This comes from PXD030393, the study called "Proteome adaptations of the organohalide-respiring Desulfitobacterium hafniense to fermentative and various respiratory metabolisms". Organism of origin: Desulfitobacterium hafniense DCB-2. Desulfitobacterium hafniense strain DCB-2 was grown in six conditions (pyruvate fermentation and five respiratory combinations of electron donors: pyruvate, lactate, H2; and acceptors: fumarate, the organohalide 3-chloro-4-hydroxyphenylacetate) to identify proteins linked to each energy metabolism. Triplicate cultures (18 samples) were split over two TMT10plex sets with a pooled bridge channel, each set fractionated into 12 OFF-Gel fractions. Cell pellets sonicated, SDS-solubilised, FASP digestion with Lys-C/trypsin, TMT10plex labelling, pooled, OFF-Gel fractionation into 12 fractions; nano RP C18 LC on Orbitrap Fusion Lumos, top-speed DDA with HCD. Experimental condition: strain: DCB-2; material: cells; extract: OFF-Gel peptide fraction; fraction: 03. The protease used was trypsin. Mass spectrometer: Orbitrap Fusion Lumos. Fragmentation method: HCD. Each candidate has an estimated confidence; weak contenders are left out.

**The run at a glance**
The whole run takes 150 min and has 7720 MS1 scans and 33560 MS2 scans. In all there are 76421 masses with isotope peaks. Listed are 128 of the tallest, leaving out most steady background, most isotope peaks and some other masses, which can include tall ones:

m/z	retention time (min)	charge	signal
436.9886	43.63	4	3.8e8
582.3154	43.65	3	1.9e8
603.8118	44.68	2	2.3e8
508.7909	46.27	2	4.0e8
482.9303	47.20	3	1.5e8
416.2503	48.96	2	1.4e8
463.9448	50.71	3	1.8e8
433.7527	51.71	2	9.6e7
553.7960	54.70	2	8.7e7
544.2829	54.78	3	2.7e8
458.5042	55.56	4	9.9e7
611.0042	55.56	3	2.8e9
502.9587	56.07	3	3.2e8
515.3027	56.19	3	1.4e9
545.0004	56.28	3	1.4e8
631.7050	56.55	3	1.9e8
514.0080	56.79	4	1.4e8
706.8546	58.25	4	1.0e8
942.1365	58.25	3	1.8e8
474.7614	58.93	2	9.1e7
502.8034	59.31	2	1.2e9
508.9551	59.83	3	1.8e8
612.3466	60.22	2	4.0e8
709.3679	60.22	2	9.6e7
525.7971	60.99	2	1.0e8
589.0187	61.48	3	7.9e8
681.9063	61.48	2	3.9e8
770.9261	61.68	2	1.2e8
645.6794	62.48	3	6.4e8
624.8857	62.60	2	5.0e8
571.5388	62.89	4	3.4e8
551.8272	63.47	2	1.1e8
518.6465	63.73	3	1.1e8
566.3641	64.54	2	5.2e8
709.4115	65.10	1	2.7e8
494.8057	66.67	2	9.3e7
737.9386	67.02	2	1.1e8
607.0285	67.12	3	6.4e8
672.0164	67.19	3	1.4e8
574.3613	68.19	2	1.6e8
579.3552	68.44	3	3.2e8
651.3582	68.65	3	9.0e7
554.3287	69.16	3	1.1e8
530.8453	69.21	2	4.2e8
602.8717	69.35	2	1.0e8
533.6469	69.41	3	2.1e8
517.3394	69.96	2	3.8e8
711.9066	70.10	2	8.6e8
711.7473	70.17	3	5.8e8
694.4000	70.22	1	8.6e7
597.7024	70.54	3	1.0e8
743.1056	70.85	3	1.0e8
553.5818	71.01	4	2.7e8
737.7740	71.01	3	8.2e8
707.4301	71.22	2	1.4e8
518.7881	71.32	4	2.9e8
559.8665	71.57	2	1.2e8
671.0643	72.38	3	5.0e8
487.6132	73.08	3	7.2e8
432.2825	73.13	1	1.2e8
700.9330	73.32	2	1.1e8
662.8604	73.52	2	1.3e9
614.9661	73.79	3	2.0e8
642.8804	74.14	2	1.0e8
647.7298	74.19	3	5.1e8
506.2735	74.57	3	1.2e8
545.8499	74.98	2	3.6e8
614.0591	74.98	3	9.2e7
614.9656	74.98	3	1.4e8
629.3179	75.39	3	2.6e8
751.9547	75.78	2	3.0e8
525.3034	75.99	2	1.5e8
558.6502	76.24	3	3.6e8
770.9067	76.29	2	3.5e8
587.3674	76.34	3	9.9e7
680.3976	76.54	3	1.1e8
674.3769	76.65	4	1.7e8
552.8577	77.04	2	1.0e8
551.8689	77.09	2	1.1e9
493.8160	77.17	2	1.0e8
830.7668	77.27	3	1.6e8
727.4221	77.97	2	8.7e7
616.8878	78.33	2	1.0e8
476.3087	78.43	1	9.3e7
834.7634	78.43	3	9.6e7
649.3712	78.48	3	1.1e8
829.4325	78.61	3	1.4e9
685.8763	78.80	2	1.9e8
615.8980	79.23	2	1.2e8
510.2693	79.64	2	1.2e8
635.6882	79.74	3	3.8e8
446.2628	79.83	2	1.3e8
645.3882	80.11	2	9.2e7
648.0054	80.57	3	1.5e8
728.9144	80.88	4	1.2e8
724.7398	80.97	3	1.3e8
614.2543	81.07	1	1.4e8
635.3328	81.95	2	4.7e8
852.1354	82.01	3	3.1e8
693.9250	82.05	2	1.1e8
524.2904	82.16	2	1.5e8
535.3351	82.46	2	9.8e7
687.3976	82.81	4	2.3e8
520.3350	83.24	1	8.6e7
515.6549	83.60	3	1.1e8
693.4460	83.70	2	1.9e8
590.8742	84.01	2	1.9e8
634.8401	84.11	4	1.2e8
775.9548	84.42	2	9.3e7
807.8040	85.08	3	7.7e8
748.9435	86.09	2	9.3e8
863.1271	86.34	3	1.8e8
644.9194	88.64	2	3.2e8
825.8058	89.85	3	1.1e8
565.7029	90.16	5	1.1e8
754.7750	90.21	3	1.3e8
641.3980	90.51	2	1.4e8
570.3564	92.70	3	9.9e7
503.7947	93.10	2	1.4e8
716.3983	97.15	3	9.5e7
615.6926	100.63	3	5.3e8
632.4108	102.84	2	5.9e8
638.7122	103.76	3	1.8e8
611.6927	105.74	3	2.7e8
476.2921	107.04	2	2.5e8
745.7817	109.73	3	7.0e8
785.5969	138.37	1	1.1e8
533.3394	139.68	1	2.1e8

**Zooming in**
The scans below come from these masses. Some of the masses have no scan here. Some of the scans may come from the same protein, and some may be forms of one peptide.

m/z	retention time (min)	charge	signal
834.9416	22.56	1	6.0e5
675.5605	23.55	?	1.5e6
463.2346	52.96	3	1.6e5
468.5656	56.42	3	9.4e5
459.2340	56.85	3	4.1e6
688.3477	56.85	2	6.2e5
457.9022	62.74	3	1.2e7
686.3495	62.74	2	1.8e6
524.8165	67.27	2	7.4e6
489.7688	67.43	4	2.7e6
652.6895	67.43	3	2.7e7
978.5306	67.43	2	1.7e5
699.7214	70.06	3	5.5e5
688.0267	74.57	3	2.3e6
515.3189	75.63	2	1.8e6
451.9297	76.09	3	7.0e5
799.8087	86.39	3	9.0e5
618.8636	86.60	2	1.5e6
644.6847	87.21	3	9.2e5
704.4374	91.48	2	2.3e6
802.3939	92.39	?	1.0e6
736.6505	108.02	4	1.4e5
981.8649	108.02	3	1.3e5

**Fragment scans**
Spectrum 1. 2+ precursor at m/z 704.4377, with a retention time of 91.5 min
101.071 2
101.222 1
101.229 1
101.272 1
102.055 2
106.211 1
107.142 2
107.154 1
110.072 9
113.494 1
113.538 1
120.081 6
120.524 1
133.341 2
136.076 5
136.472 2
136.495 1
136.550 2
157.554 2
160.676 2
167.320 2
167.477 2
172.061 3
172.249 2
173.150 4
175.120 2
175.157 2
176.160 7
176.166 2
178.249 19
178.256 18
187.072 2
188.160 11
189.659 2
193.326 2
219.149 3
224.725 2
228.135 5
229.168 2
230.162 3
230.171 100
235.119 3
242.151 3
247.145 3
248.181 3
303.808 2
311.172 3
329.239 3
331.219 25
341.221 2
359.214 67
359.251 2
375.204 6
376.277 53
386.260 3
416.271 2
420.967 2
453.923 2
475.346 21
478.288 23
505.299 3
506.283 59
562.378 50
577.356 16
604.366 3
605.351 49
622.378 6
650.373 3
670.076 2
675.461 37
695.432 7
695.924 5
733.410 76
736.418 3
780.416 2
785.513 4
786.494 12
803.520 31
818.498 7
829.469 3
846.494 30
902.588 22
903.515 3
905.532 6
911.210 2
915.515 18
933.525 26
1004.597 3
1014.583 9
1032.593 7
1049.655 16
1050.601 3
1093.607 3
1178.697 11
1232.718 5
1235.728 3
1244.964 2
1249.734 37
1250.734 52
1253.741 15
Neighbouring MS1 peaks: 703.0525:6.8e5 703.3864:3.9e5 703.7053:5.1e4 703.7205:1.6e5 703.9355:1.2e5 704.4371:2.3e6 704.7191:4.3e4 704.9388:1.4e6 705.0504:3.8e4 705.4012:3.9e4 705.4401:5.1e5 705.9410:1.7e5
Explained peaks:
376.277  y1 +K(tmt)
475.346  y2 +V
562.378  y3 +S
675.461  y4 +L
803.520  y5 +Q
902.588  y6 +V
1049.655  y7 +F
359.214  b1 +(tmt)-E
506.283  b2 +F
605.351  b3 +V
733.410  b4 +Q
846.494  b5 +L
933.525  b6 +S
1032.593  b7 +V
359.251  y1-NH3
785.513  y5-H2O
786.494  y5-NH3
829.469  b5-NH3
915.515  b6-H2O
1014.583  b7-H2O
331.219  a1
478.288  a2
577.356  a3
818.498  a5
905.532  a6
1004.597  a7
695.432  parent-H2O^2+
695.924  parent-NH3^2+
219.149  internal FV-CO
228.135  internal VQ
242.151  internal QL
247.145  internal FV
341.221  internal VQL
375.204  internal FVQ
101.071  immonium Q
102.055  immonium E
120.081  immonium F
230.171  tag ion
Matches:
  (tmt)-EFVQLSVK(tmt) (prob. 0.99)
Source protein: Acetyl-CoA carboxylase, biotin carboxyl carrier protein (Dhaf_3508, B8FQ65)

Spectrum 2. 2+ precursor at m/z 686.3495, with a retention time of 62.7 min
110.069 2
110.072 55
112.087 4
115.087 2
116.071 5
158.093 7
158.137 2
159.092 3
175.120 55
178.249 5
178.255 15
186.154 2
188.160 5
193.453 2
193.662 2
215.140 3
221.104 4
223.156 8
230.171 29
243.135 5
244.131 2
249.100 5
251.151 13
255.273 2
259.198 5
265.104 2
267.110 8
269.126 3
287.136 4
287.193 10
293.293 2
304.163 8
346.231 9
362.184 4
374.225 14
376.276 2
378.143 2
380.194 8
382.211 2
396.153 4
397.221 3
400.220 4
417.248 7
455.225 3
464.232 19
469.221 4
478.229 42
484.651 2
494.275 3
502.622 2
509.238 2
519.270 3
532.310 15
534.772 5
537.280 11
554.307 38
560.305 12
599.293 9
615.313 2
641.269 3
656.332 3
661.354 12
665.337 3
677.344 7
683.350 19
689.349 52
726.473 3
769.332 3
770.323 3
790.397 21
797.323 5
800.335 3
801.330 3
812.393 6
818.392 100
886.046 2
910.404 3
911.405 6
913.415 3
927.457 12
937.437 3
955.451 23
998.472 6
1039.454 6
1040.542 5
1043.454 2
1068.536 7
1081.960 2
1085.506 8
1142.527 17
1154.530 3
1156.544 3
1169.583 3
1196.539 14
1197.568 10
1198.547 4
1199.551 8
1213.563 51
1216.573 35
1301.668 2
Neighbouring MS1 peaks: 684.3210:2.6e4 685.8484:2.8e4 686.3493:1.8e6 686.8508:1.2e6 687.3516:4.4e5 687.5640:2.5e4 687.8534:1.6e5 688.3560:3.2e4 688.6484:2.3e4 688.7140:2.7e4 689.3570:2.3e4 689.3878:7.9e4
Explained peaks:
175.120  y1 +R
304.163  y2 +E
417.248  y3 +L
554.307  y4 +H
683.350  y5 +E
812.393  y6 +E
998.472  y7 +W
1085.506  y8 +S
287.193  b1 +(tmt)-G
374.225  b2 +S
560.305  b3 +W
689.349  b4 +E
818.392  b5 +E
955.451  b6 +H
478.229  b6^2+
1068.536  b7 +L
534.772  b7^2+
599.293  b8^2+ +E
158.093  y1-NH3
287.136  y2-NH3
400.220  y3-NH3
537.280  y4-NH3
665.337  y5-H2O
937.437  b6-H2O
469.221  b6-H2O^2+
259.198  a1
346.231  a2
532.310  a3
661.354  a4
790.397  a5
927.457  a6
1040.542  a7
677.344  parent-H2O^2+
215.140  internal LE-CO
223.156  internal HL-CO
243.135  internal LE
249.100  internal EH-H2O
251.151  internal HL
267.110  internal EH
362.184  internal EHL-H2O
378.143  internal EEH-H2O
380.194  internal EHL
396.153  internal EEH
509.238  internal EEHL
110.072  immonium H
112.087  immonium R-NH3
159.092  immonium W
230.171  tag ion
Matches:
  (tmt)-GSWEEHLER (prob. 0.99)
Source protein: Protein serine/threonine phosphatase (Dhaf_3847, B8FS75)

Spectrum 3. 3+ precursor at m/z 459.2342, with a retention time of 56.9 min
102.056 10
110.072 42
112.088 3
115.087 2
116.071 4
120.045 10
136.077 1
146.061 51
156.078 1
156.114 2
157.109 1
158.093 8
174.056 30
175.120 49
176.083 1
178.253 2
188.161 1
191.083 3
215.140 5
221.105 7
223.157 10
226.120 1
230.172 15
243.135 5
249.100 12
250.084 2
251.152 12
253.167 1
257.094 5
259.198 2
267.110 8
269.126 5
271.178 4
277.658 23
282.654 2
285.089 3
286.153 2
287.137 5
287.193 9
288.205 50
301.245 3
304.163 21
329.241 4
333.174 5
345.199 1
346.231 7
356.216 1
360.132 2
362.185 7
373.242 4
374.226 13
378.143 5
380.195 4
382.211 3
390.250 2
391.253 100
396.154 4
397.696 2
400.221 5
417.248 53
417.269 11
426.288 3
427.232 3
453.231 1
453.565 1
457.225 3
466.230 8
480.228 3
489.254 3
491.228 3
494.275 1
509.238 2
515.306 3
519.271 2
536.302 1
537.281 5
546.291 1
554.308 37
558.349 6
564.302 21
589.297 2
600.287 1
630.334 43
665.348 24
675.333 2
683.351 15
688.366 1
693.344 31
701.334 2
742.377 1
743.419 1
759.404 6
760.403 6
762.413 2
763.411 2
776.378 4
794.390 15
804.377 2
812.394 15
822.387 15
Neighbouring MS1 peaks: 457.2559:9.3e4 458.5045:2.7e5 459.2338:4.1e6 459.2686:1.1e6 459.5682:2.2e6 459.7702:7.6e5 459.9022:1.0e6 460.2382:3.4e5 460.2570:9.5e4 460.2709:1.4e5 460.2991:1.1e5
Compared with scan 2, this peptide measures about 4.00 Da heavier. Recurring here: that scan's b1, b2, y1, y2, y3, y4, y5 and y6. Shifted by that mass, divided by the ion's charge: that scan's b3 to 564.302, b4 to 693.344, b5 to 822.387, b6^2+ to 480.228.
Explained peaks:
175.120  y1 +R
304.163  y2 +E
417.248  y3 +L
554.308  y4 +H
277.658  y4^2+
683.351  y5 +E
812.394  y6 +E
287.193  b1 +(tmt)-G
374.226  b2 +S
564.302  b3 +W(kyn)
693.344  b4 +E
822.387  b5 +E
480.228  b6^2+ +H
157.109  y1-H2O
158.093  y1-NH3
286.153  y2-H2O
287.137  y2-NH3
400.221  y3-NH3
537.281  y4-NH3
333.174  y5-H2O^2+
794.390  y6-H2O
397.696  y6-H2O^2+
356.216  b2-H2O
546.291  b3-H2O
675.333  b4-H2O
804.377  b5-H2O
259.198  a1
346.231  a2
536.302  a3
665.348  a4
453.231  parent-H2O^3+
215.140  internal LE-CO
223.157  internal HL-CO
243.135  internal LE
249.100  internal EH-H2O
251.152  internal HL
267.110  internal EH
362.185  internal EHL-H2O
378.143  internal EEH-H2O
380.195  internal EHL
396.154  internal EEH
509.238  internal EEHL
102.056  immonium E
110.072  immonium H
112.088  immonium R-NH3
230.172  tag ion
453.565  parent-H2O^3+ 13C
Matches:
  (tmt)-GSW(kyn)EEHLER (prob. 0.90)
Source protein: Protein serine/threonine phosphatase (Dhaf_3847, B8FS75)

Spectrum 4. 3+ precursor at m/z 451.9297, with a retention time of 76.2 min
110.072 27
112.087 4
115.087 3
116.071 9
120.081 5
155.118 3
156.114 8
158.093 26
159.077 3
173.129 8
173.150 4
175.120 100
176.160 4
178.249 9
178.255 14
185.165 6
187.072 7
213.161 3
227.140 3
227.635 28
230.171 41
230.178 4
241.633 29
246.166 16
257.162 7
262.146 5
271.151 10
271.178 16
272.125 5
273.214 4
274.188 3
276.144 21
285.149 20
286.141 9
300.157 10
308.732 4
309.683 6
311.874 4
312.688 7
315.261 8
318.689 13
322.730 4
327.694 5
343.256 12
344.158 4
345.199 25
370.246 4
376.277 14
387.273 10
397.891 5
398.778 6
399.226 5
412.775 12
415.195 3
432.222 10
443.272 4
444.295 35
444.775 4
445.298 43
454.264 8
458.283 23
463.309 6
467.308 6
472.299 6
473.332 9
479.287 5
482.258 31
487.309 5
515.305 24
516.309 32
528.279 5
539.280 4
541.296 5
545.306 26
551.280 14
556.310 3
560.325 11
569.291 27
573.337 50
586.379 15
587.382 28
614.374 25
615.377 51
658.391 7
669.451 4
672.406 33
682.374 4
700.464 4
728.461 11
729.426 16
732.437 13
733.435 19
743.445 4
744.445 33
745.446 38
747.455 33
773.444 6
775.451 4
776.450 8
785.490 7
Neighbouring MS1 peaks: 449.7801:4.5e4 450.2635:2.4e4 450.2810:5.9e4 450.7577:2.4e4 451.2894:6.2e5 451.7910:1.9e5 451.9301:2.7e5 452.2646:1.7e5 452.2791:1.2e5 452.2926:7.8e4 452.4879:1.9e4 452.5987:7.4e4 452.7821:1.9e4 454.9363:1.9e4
Explained peaks:
175.120  y1 +R
274.188  y2 +V
387.273  y3 +L
573.337  y5 +GE
672.406  y6 +V
785.490  y7 +L
345.199  b1 +(tmt)-D
482.258  b2 +H
241.633  b2^2+
569.291  b3 +S
285.149  b3^2+
682.374  b4 +L
158.093  y1-NH3
257.162  y2-NH3
370.246  y3-NH3
556.310  y5-NH3
551.280  b3-H2O
276.144  b3-H2O^2+
454.264  a2
541.296  a3
286.141  internal VGE
300.157  internal GEL
399.226  internal LVGE
110.072  immonium H
112.087  immonium R-NH3
230.171  tag ion
Matches:
  (tmt)-DHSLVGELVR (prob. 0.99)
Source protein: Protein serine/threonine phosphatase (Dhaf_3847, B8FS75)

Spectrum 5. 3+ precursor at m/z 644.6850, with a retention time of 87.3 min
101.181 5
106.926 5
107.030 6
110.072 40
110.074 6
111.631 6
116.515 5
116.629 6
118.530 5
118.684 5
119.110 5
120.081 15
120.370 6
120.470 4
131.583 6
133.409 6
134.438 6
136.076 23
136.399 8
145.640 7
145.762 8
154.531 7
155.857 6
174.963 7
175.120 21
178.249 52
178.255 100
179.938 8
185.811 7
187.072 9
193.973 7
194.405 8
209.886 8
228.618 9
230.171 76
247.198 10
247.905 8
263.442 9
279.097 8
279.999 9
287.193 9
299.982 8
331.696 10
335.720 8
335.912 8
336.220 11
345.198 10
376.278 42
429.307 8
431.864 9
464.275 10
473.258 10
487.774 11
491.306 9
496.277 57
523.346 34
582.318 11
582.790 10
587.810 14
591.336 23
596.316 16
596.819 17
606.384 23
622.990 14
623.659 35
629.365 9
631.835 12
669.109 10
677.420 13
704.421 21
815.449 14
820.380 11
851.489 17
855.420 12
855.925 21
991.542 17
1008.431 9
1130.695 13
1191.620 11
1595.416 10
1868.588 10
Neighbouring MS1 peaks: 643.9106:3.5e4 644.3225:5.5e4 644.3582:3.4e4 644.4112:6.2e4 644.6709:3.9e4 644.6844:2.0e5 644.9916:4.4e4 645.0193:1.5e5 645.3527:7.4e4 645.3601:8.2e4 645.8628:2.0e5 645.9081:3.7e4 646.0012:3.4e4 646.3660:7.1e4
Explained peaks:
376.278  y1 +K(tmt)
523.346  y2 +F
331.696  b3^2+ +(tmt)-RFE
991.542  b6 +LTD
496.277  b6^2+
1191.620  b8 +AE
596.316  b8^2+
631.835  b9^2+ +A
606.384  y3-CH4SO
677.420  y4-CH4SO
120.081  immonium F
230.171  tag ion
596.819  b8^2+ 13C
Matches:
  (tmt)-RFELTDAEAM(ox)FK(tmt) (prob. 0.80)
Source protein: GCN5-related N-acetyltransferase (Dhaf_1259, B8G1A1), if the peptide is right

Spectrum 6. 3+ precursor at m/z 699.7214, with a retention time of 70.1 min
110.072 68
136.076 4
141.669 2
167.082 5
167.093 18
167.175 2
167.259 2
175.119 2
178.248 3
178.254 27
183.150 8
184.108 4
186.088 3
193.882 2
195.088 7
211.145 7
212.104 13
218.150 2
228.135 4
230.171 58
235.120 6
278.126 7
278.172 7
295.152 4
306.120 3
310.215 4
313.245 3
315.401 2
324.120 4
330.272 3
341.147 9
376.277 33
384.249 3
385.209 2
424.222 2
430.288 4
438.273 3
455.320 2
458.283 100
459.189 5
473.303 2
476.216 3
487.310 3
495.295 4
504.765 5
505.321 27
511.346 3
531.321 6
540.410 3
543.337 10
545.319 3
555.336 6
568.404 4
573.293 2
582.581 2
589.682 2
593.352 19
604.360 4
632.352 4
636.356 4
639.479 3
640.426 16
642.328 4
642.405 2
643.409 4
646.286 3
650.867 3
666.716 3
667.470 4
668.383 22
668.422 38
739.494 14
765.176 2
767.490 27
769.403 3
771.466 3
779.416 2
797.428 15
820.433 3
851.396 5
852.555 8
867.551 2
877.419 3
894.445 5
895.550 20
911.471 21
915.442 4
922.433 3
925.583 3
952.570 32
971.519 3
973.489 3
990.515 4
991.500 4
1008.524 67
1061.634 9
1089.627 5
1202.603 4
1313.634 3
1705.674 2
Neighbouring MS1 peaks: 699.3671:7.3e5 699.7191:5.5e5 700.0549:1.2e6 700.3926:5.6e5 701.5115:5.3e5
Explained peaks:
376.277  y1 +K(tmt)
505.321  y2 +E
668.383  y3 +Y
797.428  y4 +E
911.471  y5 +N
1008.524  y6 +P
504.765  y6^2+
573.293  y7^2+ +H
1202.603  y8 +G
820.433  y12^2+
458.283  b1 +(tmt)-K(succ)
555.336  b2 +P
278.172  b2^2+
668.422  b3 +L
767.490  b4 +V
384.249  b4^2+
895.550  b5 +Q
952.570  b6 +G
1089.627  b7 +H
545.319  b7^2+
650.867  b9^2+ +PN
487.310  y2-H2O
779.416  y4-H2O
894.445  y5-NH3
990.515  y6-H2O
991.500  y6-NH3
1313.634  y9-NH3
430.288  a1
640.426  a3
739.494  a4
867.551  a5
1061.634  a7
167.093  internal GH-CO
183.150  internal PL-CO
184.108  internal PN-CO
186.088  internal QG
195.088  internal GH
211.145  internal PL
212.104  internal PN
228.135  internal VQ
235.120  internal HP
310.215  internal PLV
341.147  internal PNE
438.273  internal PLVQ
495.295  internal PLVQG
632.352  internal PLVQGH
110.072  immonium H
136.076  immonium Y
230.171  tag ion
Matches:
  (tmt)-K(succ)PLVQGHPNEYEK(tmt) (prob. 0.90)
Source protein: 4-hydroxy-tetrahydrodipicolinate reductase (dapB, B8FQZ3)

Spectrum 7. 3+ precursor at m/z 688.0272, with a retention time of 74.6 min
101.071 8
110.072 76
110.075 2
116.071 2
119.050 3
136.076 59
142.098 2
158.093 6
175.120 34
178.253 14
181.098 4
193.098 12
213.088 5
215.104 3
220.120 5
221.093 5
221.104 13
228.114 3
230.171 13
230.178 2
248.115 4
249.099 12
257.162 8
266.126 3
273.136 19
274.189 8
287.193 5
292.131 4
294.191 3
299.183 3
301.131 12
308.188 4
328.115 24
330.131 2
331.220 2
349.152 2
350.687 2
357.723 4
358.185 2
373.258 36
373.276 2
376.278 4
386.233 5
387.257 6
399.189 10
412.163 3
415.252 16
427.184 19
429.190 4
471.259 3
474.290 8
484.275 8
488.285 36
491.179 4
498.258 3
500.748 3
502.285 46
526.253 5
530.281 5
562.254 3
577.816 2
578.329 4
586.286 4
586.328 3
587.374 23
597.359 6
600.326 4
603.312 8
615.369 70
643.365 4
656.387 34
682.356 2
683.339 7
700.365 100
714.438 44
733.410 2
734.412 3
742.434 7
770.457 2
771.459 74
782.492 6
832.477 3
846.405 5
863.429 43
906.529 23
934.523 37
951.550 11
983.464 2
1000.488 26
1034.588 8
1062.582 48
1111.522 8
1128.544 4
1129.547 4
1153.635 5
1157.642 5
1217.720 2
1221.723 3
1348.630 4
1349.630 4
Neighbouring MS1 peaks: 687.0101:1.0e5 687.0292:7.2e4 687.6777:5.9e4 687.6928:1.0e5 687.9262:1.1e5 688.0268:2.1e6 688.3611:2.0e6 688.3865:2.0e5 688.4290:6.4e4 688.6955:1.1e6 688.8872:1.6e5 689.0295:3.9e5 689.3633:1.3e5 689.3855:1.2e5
Explained peaks:
175.120  y1 +R
274.189  y2 +V
373.258  y3 +V
488.285  y4 +D
603.312  y5 +D
700.365  y6 +P
350.687  y6^2+
863.429  y7 +Y
1000.488  y8 +H
500.748  y8^2+
1128.544  y9 +Q
1348.630  y11 +GY
287.193  b1 +(tmt)-G
415.252  b2 +Q
502.285  b3 +S
615.369  b4 +L
714.438  b5 +V
771.459  b6 +G
934.523  b7 +Y
1062.582  b8 +Q
600.326  b9^2+ +H
158.093  y1-NH3
257.162  y2-NH3
471.259  y4-NH3
586.286  y5-NH3
683.339  y6-NH3
846.405  y7-NH3
983.464  y8-NH3
1111.522  y9-NH3
484.275  b3-H2O
597.359  b4-H2O
387.257  a2
474.290  a3
587.374  a4
906.529  a7
1034.588  a8
682.356  parent-NH3^3+
193.098  internal GY-CO
213.088  internal PD
215.104  internal DV
221.093  internal GY
266.126  internal QH
273.136  internal HY-CO
292.131  internal YQ
301.131  internal HY
328.115  internal PDD
330.131  internal DDV
349.152  internal GYQ
427.184  internal PDDV
429.190  internal YQH
491.179  internal YPDD
526.253  internal PDDVV
101.071  immonium Q
110.072  immonium H
136.076  immonium Y
230.171  tag ion
1129.547  y9 13C
1349.630  y11 13C
Matches:
  (tmt)-GQSLVGYQHYPDDVVR (prob. 0.99)
Source protein: Acetyl-CoA carboxylase, biotin carboxyl carrier protein (Dhaf_3508, B8FQ65)

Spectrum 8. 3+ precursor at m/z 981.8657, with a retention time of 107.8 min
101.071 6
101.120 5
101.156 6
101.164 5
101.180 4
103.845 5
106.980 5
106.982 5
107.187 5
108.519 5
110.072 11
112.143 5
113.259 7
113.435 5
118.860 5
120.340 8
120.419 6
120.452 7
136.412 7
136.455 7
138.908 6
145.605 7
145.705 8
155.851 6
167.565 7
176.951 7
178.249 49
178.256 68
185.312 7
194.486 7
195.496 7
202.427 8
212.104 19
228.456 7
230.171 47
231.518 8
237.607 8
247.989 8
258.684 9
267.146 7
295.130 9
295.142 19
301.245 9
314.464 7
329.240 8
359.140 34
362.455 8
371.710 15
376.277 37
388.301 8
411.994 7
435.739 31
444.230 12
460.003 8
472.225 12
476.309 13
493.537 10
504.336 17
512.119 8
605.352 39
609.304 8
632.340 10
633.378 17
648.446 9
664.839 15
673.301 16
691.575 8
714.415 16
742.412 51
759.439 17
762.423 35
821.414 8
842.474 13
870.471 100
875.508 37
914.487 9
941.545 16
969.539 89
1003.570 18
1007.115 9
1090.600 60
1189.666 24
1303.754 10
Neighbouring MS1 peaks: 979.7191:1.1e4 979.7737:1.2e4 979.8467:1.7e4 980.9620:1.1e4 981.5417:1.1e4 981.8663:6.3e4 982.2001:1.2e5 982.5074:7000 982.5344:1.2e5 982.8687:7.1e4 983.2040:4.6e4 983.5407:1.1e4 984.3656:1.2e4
Explained peaks:
376.277  y1 +K(tmt)
504.336  y2 +Q
633.378  y3 +E
762.423  y4 +E
875.508  y5 +L
1003.570  y6 +Q
1090.600  y7 +S
1189.666  y8 +V
329.240  b1 +(tmt)-V
476.309  b2 +F
605.352  b3 +E
742.412  b4 +H
371.710  b4^2+
870.471  b5 +Q
435.739  b5^2+
969.539  b6 +V
821.414  b13^2+
301.245  a1
714.415  a4
842.474  a5
941.545  a6
212.104  internal PGG
359.140  internal PGGM(ox)
472.225  internal PGGM(ox)I
101.071  immonium Q
110.072  immonium H
230.171  tag ion
Matches:
  (tmt)-VFEHQVPGGM(ox)ISNLVSQLEEQK(tmt) (prob. 0.99)
Source protein: Acetyl-CoA carboxylase, biotin carboxyl carrier protein (Dhaf_3508, B8FQ65)

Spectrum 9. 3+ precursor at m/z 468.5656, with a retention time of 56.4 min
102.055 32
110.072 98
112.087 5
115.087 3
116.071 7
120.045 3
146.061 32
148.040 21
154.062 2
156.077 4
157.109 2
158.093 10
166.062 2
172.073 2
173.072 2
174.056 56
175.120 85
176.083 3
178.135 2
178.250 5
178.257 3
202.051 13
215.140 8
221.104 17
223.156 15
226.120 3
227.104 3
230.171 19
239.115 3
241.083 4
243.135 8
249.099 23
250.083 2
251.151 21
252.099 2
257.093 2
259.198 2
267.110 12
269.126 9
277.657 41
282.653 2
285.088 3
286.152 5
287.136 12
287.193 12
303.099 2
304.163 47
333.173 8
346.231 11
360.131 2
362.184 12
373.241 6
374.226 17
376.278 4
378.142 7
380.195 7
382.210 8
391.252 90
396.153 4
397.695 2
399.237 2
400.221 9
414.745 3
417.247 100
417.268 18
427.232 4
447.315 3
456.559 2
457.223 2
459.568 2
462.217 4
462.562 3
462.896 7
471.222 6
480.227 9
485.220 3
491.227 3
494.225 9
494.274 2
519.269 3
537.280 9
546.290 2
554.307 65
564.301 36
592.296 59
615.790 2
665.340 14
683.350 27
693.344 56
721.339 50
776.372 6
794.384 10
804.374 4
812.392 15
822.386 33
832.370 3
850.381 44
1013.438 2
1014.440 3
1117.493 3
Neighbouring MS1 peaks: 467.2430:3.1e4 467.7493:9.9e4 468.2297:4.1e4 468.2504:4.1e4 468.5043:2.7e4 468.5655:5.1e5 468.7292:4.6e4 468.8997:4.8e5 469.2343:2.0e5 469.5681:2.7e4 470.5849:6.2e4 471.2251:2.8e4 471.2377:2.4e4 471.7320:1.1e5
Against scan 2, this peptide measures about 31.99 Da heavier. The peaks in common include scan 2's b1, b2, y1, y2, y3, y4, y5 and y6. Shifted by that mass, divided by the ion's charge: scan 2's b3 to 592.296, b4 to 721.339, b5 to 850.381, b6^2+ to 494.225, y8 to 1117.493.
Explained peaks:
175.120  y1 +R
304.163  y2 +E
417.247  y3 +L
554.307  y4 +H
277.657  y4^2+
683.350  y5 +E
812.392  y6 +E
1117.493  y8 +SW(diox)
287.193  b1 +(tmt)-G
374.226  b2 +S
592.296  b3 +W(diox)
721.339  b4 +E
850.381  b5 +E
494.225  b6^2+ +H
157.109  y1-H2O
158.093  y1-NH3
286.152  y2-H2O
287.136  y2-NH3
399.237  y3-H2O
400.221  y3-NH3
537.280  y4-NH3
665.340  y5-H2O
333.173  y5-H2O^2+
794.384  y6-H2O
397.695  y6-H2O^2+
1013.438  y7-NH3
832.370  b5-H2O
485.220  b6-H2O^2+
259.198  a1
346.231  a2
564.301  a3
693.344  a4
822.386  a5
462.562  parent-H2O^3+
215.140  internal LE-CO
223.156  internal HL-CO
239.115  internal EH-CO
243.135  internal LE
249.099  internal EH-H2O
251.151  internal HL
267.110  internal EH
362.184  internal EHL-H2O
378.142  internal EEH-H2O
380.195  internal EHL
396.153  internal EEH
102.055  immonium E
110.072  immonium H
112.087  immonium R-NH3
230.171  tag ion
1014.440  y7-NH3 13C
Matches:
  (tmt)-GSW(diox)EEHLER (prob. 0.90)
Source protein: Protein serine/threonine phosphatase (Dhaf_3847, B8FS75)

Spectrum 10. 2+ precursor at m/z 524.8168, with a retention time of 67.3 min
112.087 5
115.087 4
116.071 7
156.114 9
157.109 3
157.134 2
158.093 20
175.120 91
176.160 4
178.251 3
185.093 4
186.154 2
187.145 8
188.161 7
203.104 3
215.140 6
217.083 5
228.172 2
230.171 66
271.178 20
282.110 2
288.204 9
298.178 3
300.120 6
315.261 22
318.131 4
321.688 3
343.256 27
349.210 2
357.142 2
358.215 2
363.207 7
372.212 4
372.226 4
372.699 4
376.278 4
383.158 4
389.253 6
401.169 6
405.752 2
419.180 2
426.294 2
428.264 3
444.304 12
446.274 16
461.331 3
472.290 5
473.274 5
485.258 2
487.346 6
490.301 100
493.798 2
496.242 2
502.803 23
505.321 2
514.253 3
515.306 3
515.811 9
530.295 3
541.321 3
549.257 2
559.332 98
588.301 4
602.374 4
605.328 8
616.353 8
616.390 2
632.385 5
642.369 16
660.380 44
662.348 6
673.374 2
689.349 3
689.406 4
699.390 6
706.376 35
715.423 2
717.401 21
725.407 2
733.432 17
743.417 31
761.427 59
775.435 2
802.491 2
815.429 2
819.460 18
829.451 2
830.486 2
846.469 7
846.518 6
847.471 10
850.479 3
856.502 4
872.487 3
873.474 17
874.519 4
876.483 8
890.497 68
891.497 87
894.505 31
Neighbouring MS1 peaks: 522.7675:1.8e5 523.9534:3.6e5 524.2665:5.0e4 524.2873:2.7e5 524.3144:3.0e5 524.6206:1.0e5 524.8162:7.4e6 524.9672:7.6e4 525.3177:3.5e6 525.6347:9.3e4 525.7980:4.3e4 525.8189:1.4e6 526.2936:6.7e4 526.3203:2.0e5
Explained peaks:
175.120  y1 +R
288.204  y2 +L
389.253  y3 +T
490.301  y4 +T
605.328  y5 +D
706.376  y6 +T
343.256  b1 +(tmt)-I
444.304  b2 +T
559.332  b3 +D
660.380  b4 +T
761.427  b5 +T
874.519  b6 +L
157.109  y1-H2O
158.093  y1-NH3
271.178  y2-NH3
372.226  y3-NH3
472.290  y4-H2O
473.274  y4-NH3
588.301  y5-NH3
689.349  y6-NH3
426.294  b2-H2O
541.321  b3-H2O
642.369  b4-H2O
743.417  b5-H2O
856.502  b6-H2O
315.261  a1
632.385  a4
733.432  a5
846.518  a6
515.811  parent-H2O^2+
185.093  internal TT-H2O
187.145  internal TL-CO
203.104  internal TT
215.140  internal TL
217.083  internal TD
300.120  internal TDT-H2O
318.131  internal TDT
419.180  internal TDTT
112.087  immonium R-NH3
230.171  tag ion
Matches:
  (tmt)-ITDTTLR (prob. 0.90)
Source protein: Acetyl-CoA carboxylase, biotin carboxyl carrier protein (Dhaf_3508, B8FQ65)

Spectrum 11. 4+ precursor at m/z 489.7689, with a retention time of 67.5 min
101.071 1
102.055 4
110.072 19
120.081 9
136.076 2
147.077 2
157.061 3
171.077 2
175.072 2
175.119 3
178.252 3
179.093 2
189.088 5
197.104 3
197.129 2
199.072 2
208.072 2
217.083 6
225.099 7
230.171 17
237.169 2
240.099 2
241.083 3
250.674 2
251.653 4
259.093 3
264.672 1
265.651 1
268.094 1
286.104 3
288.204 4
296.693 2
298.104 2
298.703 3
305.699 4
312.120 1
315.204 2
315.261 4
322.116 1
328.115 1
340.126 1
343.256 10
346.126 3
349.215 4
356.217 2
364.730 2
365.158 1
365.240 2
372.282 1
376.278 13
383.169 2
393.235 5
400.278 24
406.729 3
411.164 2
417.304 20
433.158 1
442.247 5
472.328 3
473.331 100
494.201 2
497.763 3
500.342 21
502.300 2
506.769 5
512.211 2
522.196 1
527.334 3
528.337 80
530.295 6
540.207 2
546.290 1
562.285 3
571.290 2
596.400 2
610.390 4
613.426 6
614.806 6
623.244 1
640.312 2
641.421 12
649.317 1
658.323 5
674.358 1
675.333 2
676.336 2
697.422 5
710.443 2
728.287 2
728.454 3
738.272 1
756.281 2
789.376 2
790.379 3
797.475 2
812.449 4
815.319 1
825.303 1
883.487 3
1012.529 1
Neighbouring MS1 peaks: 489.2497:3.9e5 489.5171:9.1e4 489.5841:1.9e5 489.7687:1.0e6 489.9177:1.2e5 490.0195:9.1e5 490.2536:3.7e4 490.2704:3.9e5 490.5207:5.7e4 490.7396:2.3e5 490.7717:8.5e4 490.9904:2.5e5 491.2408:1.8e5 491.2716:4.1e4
Explained peaks:
376.278  y1 +K(tmt)
473.331  y2 +P
237.169  y2^2+
610.390  y3 +H
305.699  y3^2+
697.422  y4 +S
349.215  y4^2+
812.449  y5 +D
406.729  y5^2+
883.487  y6 +A
442.247  y6^2+
1012.529  y7 +E
506.769  y7^2+
571.290  y8^2+ +E
614.806  y9^2+ +S
658.323  y10^2+ +S
343.256  b1 +(tmt)-L
400.278  b2 +G
528.337  b3 +Q
641.421  b4 +I
728.454  b5 +S
497.763  y7-H2O^2+
562.285  y8-H2O^2+
649.317  y10-H2O^2+
710.443  b5-H2O
797.475  b6-H2O
315.261  a1
372.282  a2
500.342  a3
613.426  a4
147.077  internal SS-CO
157.061  internal SS-H2O
175.072  internal SS
189.088  internal SE-CO
197.104  internal SH-CO
199.072  internal SE-H2O
217.083  internal SE
225.099  internal SH
241.083  internal EE-H2O
259.093  internal EE
322.116  internal DSH-H2O
328.115  internal SEE-H2O
340.126  internal DSH
346.126  internal SEE
411.164  internal ADSH
433.158  internal SSEE
101.071  immonium Q
102.055  immonium E
110.072  immonium H
230.171  tag ion
Matches:
  (tmt)-LGQISSEEADSHPK(tmt) (prob. 0.99)
Source protein: Protein serine/threonine phosphatase (Dhaf_3847, B8FS75)

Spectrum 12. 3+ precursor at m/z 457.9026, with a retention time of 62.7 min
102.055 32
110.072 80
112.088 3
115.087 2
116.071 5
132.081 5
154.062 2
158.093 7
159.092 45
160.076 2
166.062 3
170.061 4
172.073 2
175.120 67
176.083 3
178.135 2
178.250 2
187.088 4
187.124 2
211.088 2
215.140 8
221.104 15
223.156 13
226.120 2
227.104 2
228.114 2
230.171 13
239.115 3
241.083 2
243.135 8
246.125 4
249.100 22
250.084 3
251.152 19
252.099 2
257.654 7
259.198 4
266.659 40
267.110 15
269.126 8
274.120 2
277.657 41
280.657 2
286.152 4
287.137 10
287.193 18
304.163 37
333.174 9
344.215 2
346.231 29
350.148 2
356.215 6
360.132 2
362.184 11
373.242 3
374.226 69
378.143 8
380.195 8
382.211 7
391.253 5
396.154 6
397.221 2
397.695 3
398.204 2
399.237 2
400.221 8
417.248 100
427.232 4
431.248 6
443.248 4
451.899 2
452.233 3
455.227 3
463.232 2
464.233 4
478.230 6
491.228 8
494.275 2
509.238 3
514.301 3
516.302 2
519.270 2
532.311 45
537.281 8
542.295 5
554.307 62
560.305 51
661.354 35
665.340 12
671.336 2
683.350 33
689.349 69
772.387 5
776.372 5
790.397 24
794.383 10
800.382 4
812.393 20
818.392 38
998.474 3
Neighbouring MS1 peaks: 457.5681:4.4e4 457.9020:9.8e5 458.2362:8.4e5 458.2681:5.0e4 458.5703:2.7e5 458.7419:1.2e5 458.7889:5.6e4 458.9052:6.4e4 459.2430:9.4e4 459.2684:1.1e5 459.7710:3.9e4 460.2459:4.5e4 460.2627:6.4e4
The same neutral mass as scan 2, at another charge and at about the same time. Shared peaks include scan 2's b6^2+, y1, y2, y3, y4, y5, y6 and y7.
Explained peaks:
175.120  y1 +R
304.163  y2 +E
417.248  y3 +L
554.307  y4 +H
277.657  y4^2+
683.350  y5 +E
812.393  y6 +E
998.474  y7 +W
287.193  b1 +(tmt)-G
374.226  b2 +S
560.305  b3 +W
689.349  b4 +E
818.392  b5 +E
478.230  b6^2+ +H
158.093  y1-NH3
286.152  y2-H2O
287.137  y2-NH3
399.237  y3-H2O
400.221  y3-NH3
537.281  y4-NH3
665.340  y5-H2O
333.174  y5-H2O^2+
794.383  y6-H2O
397.695  y6-H2O^2+
491.228  y7-NH3^2+
356.215  b2-H2O
542.295  b3-H2O
671.336  b4-H2O
800.382  b5-H2O
259.198  a1
346.231  a2
532.311  a3
661.354  a4
790.397  a5
451.899  parent-H2O^3+
215.140  internal LE-CO
223.156  internal HL-CO
239.115  internal EH-CO
243.135  internal LE
246.125  internal SW-CO
249.100  internal EH-H2O
251.152  internal HL
267.110  internal EH
274.120  internal SW
362.184  internal EHL-H2O
378.143  internal EEH-H2O
380.195  internal EHL
396.154  internal EEH
509.238  internal EEHL
102.055  immonium E
110.072  immonium H
112.088  immonium R-NH3
159.092  immonium W
230.171  tag ion
Matches:
  (tmt)-GSWEEHLER (prob. 0.99)
Source protein: Protein serine/threonine phosphatase (Dhaf_3847, B8FS75)

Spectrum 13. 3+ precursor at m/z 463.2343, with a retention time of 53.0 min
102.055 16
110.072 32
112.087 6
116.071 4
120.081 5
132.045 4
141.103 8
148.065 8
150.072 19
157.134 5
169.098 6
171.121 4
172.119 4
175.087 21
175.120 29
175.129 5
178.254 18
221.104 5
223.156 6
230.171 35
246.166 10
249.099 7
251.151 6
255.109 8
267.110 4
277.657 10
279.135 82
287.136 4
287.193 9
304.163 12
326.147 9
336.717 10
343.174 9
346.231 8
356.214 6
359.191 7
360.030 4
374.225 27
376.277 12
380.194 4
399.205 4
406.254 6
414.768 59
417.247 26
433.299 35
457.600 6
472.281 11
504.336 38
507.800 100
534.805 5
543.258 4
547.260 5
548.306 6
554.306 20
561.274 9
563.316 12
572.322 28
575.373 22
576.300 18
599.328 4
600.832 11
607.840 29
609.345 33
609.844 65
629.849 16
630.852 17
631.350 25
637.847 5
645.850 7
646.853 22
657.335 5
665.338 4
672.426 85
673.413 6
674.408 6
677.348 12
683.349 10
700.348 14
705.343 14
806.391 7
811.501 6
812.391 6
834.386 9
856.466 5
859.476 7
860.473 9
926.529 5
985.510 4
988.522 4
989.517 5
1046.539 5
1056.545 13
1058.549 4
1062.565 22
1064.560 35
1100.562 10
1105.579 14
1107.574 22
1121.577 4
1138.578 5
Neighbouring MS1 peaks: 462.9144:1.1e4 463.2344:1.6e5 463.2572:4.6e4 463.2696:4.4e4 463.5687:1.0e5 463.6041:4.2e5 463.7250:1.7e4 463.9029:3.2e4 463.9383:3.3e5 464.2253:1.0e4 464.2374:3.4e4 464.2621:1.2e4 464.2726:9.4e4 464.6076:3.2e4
Relative to scan 12, the neutral mass is about 16.00 Da heavier. The peaks in common include that scan's b2, y1, y2, y3, y4, y4^2+, y5 and y6. Moved by the same mass: scan 12's b3 to 576.300, b4 to 705.343, b5 to 834.386.
Explained peaks:
175.120  y1 +R
304.163  y2 +E
417.247  y3 +L
554.306  y4 +H
277.657  y4^2+
683.349  y5 +E
812.391  y6 +E
287.193  b1 +(tmt)-G
374.225  b2 +S
576.300  b3 +W(ox)
705.343  b4 +E
834.386  b5 +E
287.136  y2-NH3
665.338  y5-H2O
356.214  b2-H2O
346.231  a2
548.306  a3
677.348  a4
806.391  a5
102.055  immonium E
110.072  immonium H
112.087  immonium R-NH3
230.171  tag ion
Matches:
  (tmt)-GSW(ox)EEHLER (prob. 0.90)
Source protein: Protein serine/threonine phosphatase (Dhaf_3847, B8FS75)

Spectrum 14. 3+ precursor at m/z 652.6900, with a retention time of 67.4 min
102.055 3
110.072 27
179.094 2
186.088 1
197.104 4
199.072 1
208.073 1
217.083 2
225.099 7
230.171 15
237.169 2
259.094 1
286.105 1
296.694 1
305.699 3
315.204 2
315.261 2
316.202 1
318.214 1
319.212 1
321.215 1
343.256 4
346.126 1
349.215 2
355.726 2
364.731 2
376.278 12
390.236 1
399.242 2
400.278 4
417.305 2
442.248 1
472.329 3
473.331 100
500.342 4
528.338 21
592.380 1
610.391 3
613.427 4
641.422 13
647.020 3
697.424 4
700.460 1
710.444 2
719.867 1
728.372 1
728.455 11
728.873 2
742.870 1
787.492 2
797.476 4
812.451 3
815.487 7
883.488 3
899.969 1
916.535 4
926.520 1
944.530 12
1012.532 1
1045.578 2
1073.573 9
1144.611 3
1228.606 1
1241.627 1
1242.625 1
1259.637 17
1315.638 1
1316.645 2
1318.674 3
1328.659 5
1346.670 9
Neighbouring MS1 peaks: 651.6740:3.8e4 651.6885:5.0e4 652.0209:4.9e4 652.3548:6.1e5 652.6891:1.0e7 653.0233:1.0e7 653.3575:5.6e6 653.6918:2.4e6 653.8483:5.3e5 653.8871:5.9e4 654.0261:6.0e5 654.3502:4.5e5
The same neutral mass as scan 11, at another charge and at about the same time. Recurring here: scan 11's y3, y3^2+, y4, y4^2+, y5, y6, y6^2+ and y7.
Explained peaks:
376.278  y1 +K(tmt)
473.331  y2 +P
237.169  y2^2+
610.391  y3 +H
305.699  y3^2+
697.424  y4 +S
349.215  y4^2+
812.451  y5 +D
883.488  y6 +A
442.248  y6^2+
1012.532  y7 +E
1228.606  y9 +SE
1315.638  y10 +S
343.256  b1 +(tmt)-L
400.278  b2 +G
528.338  b3 +Q
641.422  b4 +I
728.455  b5 +S
815.487  b6 +S
944.530  b7 +E
1073.573  b8 +E
1144.611  b9 +A
1259.637  b10 +D
1346.670  b11 +S
592.380  y3-H2O
710.444  b5-H2O
797.476  b6-H2O
926.520  b7-H2O
1241.627  b10-H2O
1328.659  b11-H2O
315.261  a1
500.342  a3
613.427  a4
700.460  a5
787.492  a6
916.535  a7
1045.578  a8
1318.674  a11
647.020  parent-NH3^3+
186.088  internal GQ
197.104  internal SH-CO
199.072  internal SE-H2O
217.083  internal SE
225.099  internal SH
259.094  internal EE
346.126  internal SEE
102.055  immonium E
110.072  immonium H
230.171  tag ion
1242.625  b10-H2O 13C
1316.645  y10 13C
Matches:
  (tmt)-LGQISSEEADSHPK(tmt) (prob. 0.99)
Source protein: Protein serine/threonine phosphatase (Dhaf_3847, B8FS75)

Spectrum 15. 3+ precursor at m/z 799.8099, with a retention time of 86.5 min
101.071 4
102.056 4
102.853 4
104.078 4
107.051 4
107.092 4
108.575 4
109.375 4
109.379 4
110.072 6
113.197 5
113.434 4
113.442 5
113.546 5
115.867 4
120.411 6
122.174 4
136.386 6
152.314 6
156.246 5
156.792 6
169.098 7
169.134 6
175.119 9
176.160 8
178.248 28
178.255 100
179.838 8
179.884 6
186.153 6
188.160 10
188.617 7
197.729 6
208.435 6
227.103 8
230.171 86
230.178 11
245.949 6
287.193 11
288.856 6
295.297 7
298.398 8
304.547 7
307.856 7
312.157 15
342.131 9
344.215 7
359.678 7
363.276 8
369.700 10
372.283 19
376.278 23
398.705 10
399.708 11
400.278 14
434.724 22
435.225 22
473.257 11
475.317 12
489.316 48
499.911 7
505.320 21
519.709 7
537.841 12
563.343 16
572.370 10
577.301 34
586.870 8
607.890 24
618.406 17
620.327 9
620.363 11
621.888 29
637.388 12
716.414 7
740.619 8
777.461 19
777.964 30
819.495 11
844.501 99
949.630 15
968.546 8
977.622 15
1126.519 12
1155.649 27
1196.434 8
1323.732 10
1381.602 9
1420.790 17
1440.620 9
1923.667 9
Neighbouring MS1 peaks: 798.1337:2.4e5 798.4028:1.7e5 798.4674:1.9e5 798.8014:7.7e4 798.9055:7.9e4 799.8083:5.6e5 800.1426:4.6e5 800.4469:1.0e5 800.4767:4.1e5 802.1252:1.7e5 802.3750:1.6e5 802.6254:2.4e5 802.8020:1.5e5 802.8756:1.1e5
Explained peaks:
376.278  y1 +K(tmt)
505.320  y2 +Q(deam)
618.406  y3 +I
844.501  y5 +PE
1155.649  y8 +PVD
1323.732  y10 +PA
1420.790  y11 +P
287.193  b1 +(tmt)-G
400.278  b2 +L
563.343  b3 +Y
620.363  b4 +G
977.622  b5 +K(tmt)
489.316  b5^2+
537.841  b6^2+ +P
621.888  b8^2+ +PA
777.461  b11^2+ +PVD
372.283  a2
949.630  a5
312.157  internal PVD
342.131  internal DPE
577.301  internal PPAPVD
102.056  immonium E
230.171  tag ion
777.964  b11^2+ 13C
Matches:
  (tmt)-GLYGK(tmt)PPAPVDPEIQ(deam)K(tmt) (prob. 0.99)
Source protein: Acetyl-CoA carboxylase, biotin carboxyl carrier protein (Dhaf_3508, B8FQ65)

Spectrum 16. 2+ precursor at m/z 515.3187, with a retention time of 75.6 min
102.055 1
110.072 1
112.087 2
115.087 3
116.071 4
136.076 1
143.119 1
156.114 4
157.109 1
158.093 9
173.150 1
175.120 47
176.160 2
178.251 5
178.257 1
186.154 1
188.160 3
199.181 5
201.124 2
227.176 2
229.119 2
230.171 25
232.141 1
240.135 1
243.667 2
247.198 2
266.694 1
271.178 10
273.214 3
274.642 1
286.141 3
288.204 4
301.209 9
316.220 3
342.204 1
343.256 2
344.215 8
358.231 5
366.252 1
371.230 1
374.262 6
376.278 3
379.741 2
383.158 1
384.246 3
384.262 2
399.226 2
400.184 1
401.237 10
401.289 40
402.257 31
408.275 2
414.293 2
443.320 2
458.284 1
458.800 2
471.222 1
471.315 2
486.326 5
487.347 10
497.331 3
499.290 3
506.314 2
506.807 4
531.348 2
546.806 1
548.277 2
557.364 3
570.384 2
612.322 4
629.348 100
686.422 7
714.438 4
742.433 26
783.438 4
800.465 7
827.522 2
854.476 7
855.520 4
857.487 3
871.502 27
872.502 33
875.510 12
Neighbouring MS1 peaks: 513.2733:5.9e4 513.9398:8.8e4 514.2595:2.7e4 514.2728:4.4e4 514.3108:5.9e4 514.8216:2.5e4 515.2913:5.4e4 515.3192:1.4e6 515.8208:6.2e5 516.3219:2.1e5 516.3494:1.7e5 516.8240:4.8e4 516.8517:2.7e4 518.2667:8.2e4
Explained peaks:
175.120  y1 +R
288.204  y2 +I
401.289  y3 +I
686.422  y6 +GID
344.215  b1 +(tmt)-N
401.237  b2 +G
629.348  b4 +ID
742.433  b5 +I
855.520  b6 +I
157.109  y1-H2O
158.093  y1-NH3
271.178  y2-NH3
384.262  y3-NH3
499.290  y4-NH3
612.322  b4-NH3
316.220  a1
486.326  a3
714.438  a5
827.522  a6
506.314  parent-H2O^2+
506.807  parent-NH3^2+
199.181  internal II-CO
201.124  internal ID-CO
227.176  internal II
229.119  internal ID
286.141  internal GID
342.204  internal IDI
399.226  internal GIDI
112.087  immonium R-NH3
230.171  tag ion
Matches:
  (tmt)-NGIDIIR (prob. 0.55)
Source protein: Acetyl-CoA carboxylase, biotin carboxyl carrier protein (Dhaf_3508, B8FQ65), if the peptide is right

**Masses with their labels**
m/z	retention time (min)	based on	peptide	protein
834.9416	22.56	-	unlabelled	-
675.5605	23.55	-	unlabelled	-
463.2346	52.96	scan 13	(tmt)-GSW(ox)EEHLER	Protein serine/threonine phosphatase (B8FS75)
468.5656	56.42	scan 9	(tmt)-GSW(diox)EEHLER	Protein serine/threonine phosphatase (B8FS75)
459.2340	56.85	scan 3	(tmt)-GSW(kyn)EEHLER	Protein serine/threonine phosphatase (B8FS75)
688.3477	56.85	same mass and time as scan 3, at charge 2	(tmt)-GSW(kyn)EEHLER	Protein serine/threonine phosphatase (B8FS75)
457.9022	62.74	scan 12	(tmt)-GSWEEHLER	Protein serine/threonine phosphatase (B8FS75)
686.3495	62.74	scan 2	(tmt)-GSWEEHLER	Protein serine/threonine phosphatase (B8FS75)
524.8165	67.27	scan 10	(tmt)-ITDTTLR	Acetyl-CoA carboxylase, biotin carboxyl carrier protein (B8FQ65)
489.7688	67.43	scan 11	(tmt)-LGQISSEEADSHPK(tmt)	Protein serine/threonine phosphatase (B8FS75)
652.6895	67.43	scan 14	(tmt)-LGQISSEEADSHPK(tmt)	Protein serine/threonine phosphatase (B8FS75)
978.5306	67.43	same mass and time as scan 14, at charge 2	(tmt)-LGQISSEEADSHPK(tmt)	Protein serine/threonine phosphatase (B8FS75)
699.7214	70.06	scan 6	(tmt)-K(succ)PLVQGHPNEYEK(tmt)	dapB
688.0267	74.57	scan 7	(tmt)-GQSLVGYQHYPDDVVR	Acetyl-CoA carboxylase, biotin carboxyl carrier protein (B8FQ65)
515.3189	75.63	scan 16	(tmt)-NGIDIIR (uncertain)	Acetyl-CoA carboxylase, biotin carboxyl carrier protein (B8FQ65), if the peptide is right
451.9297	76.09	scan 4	(tmt)-DHSLVGELVR	Protein serine/threonine phosphatase (B8FS75)
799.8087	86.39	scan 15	(tmt)-GLYGK(tmt)PPAPVDPEIQ(deam)K(tmt)	Acetyl-CoA carboxylase, biotin carboxyl carrier protein (B8FQ65)
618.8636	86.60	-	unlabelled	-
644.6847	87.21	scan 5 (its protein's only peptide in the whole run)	(tmt)-RFELTDAEAM(ox)FK(tmt) (uncertain)	GCN5-related N-acetyltransferase (B8G1A1), if the peptide is right (rests on one peptide)
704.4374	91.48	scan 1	(tmt)-EFVQLSVK(tmt)	Acetyl-CoA carboxylase, biotin carboxyl carrier protein (B8FQ65)
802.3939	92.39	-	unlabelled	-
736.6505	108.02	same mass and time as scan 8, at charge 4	(tmt)-VFEHQVPGGM(ox)ISNLVSQLEEQK(tmt)	Acetyl-CoA carboxylase, biotin carboxyl carrier protein (B8FQ65)
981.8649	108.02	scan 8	(tmt)-VFEHQVPGGM(ox)ISNLVSQLEEQK(tmt)	Acetyl-CoA carboxylase, biotin carboxyl carrier protein (B8FQ65)

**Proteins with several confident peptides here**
- Scans 1, 7, 8, 10 and 15: 5 peptides of Acetyl-CoA carboxylase, biotin carboxyl carrier protein (Dhaf_3508, B8FQ65). These scans cover residues 6-12, 84-107, 291-312 and 371-386 of its 621 residues. Scan 16 may belong here too.
- Scans 2, 3, 4, 9, 11, 12, 13 and 14: 3 peptides of Protein serine/threonine phosphatase (Dhaf_3847, B8FS75). These scans cover residues 133-156 and 209-217 of its 239 residues.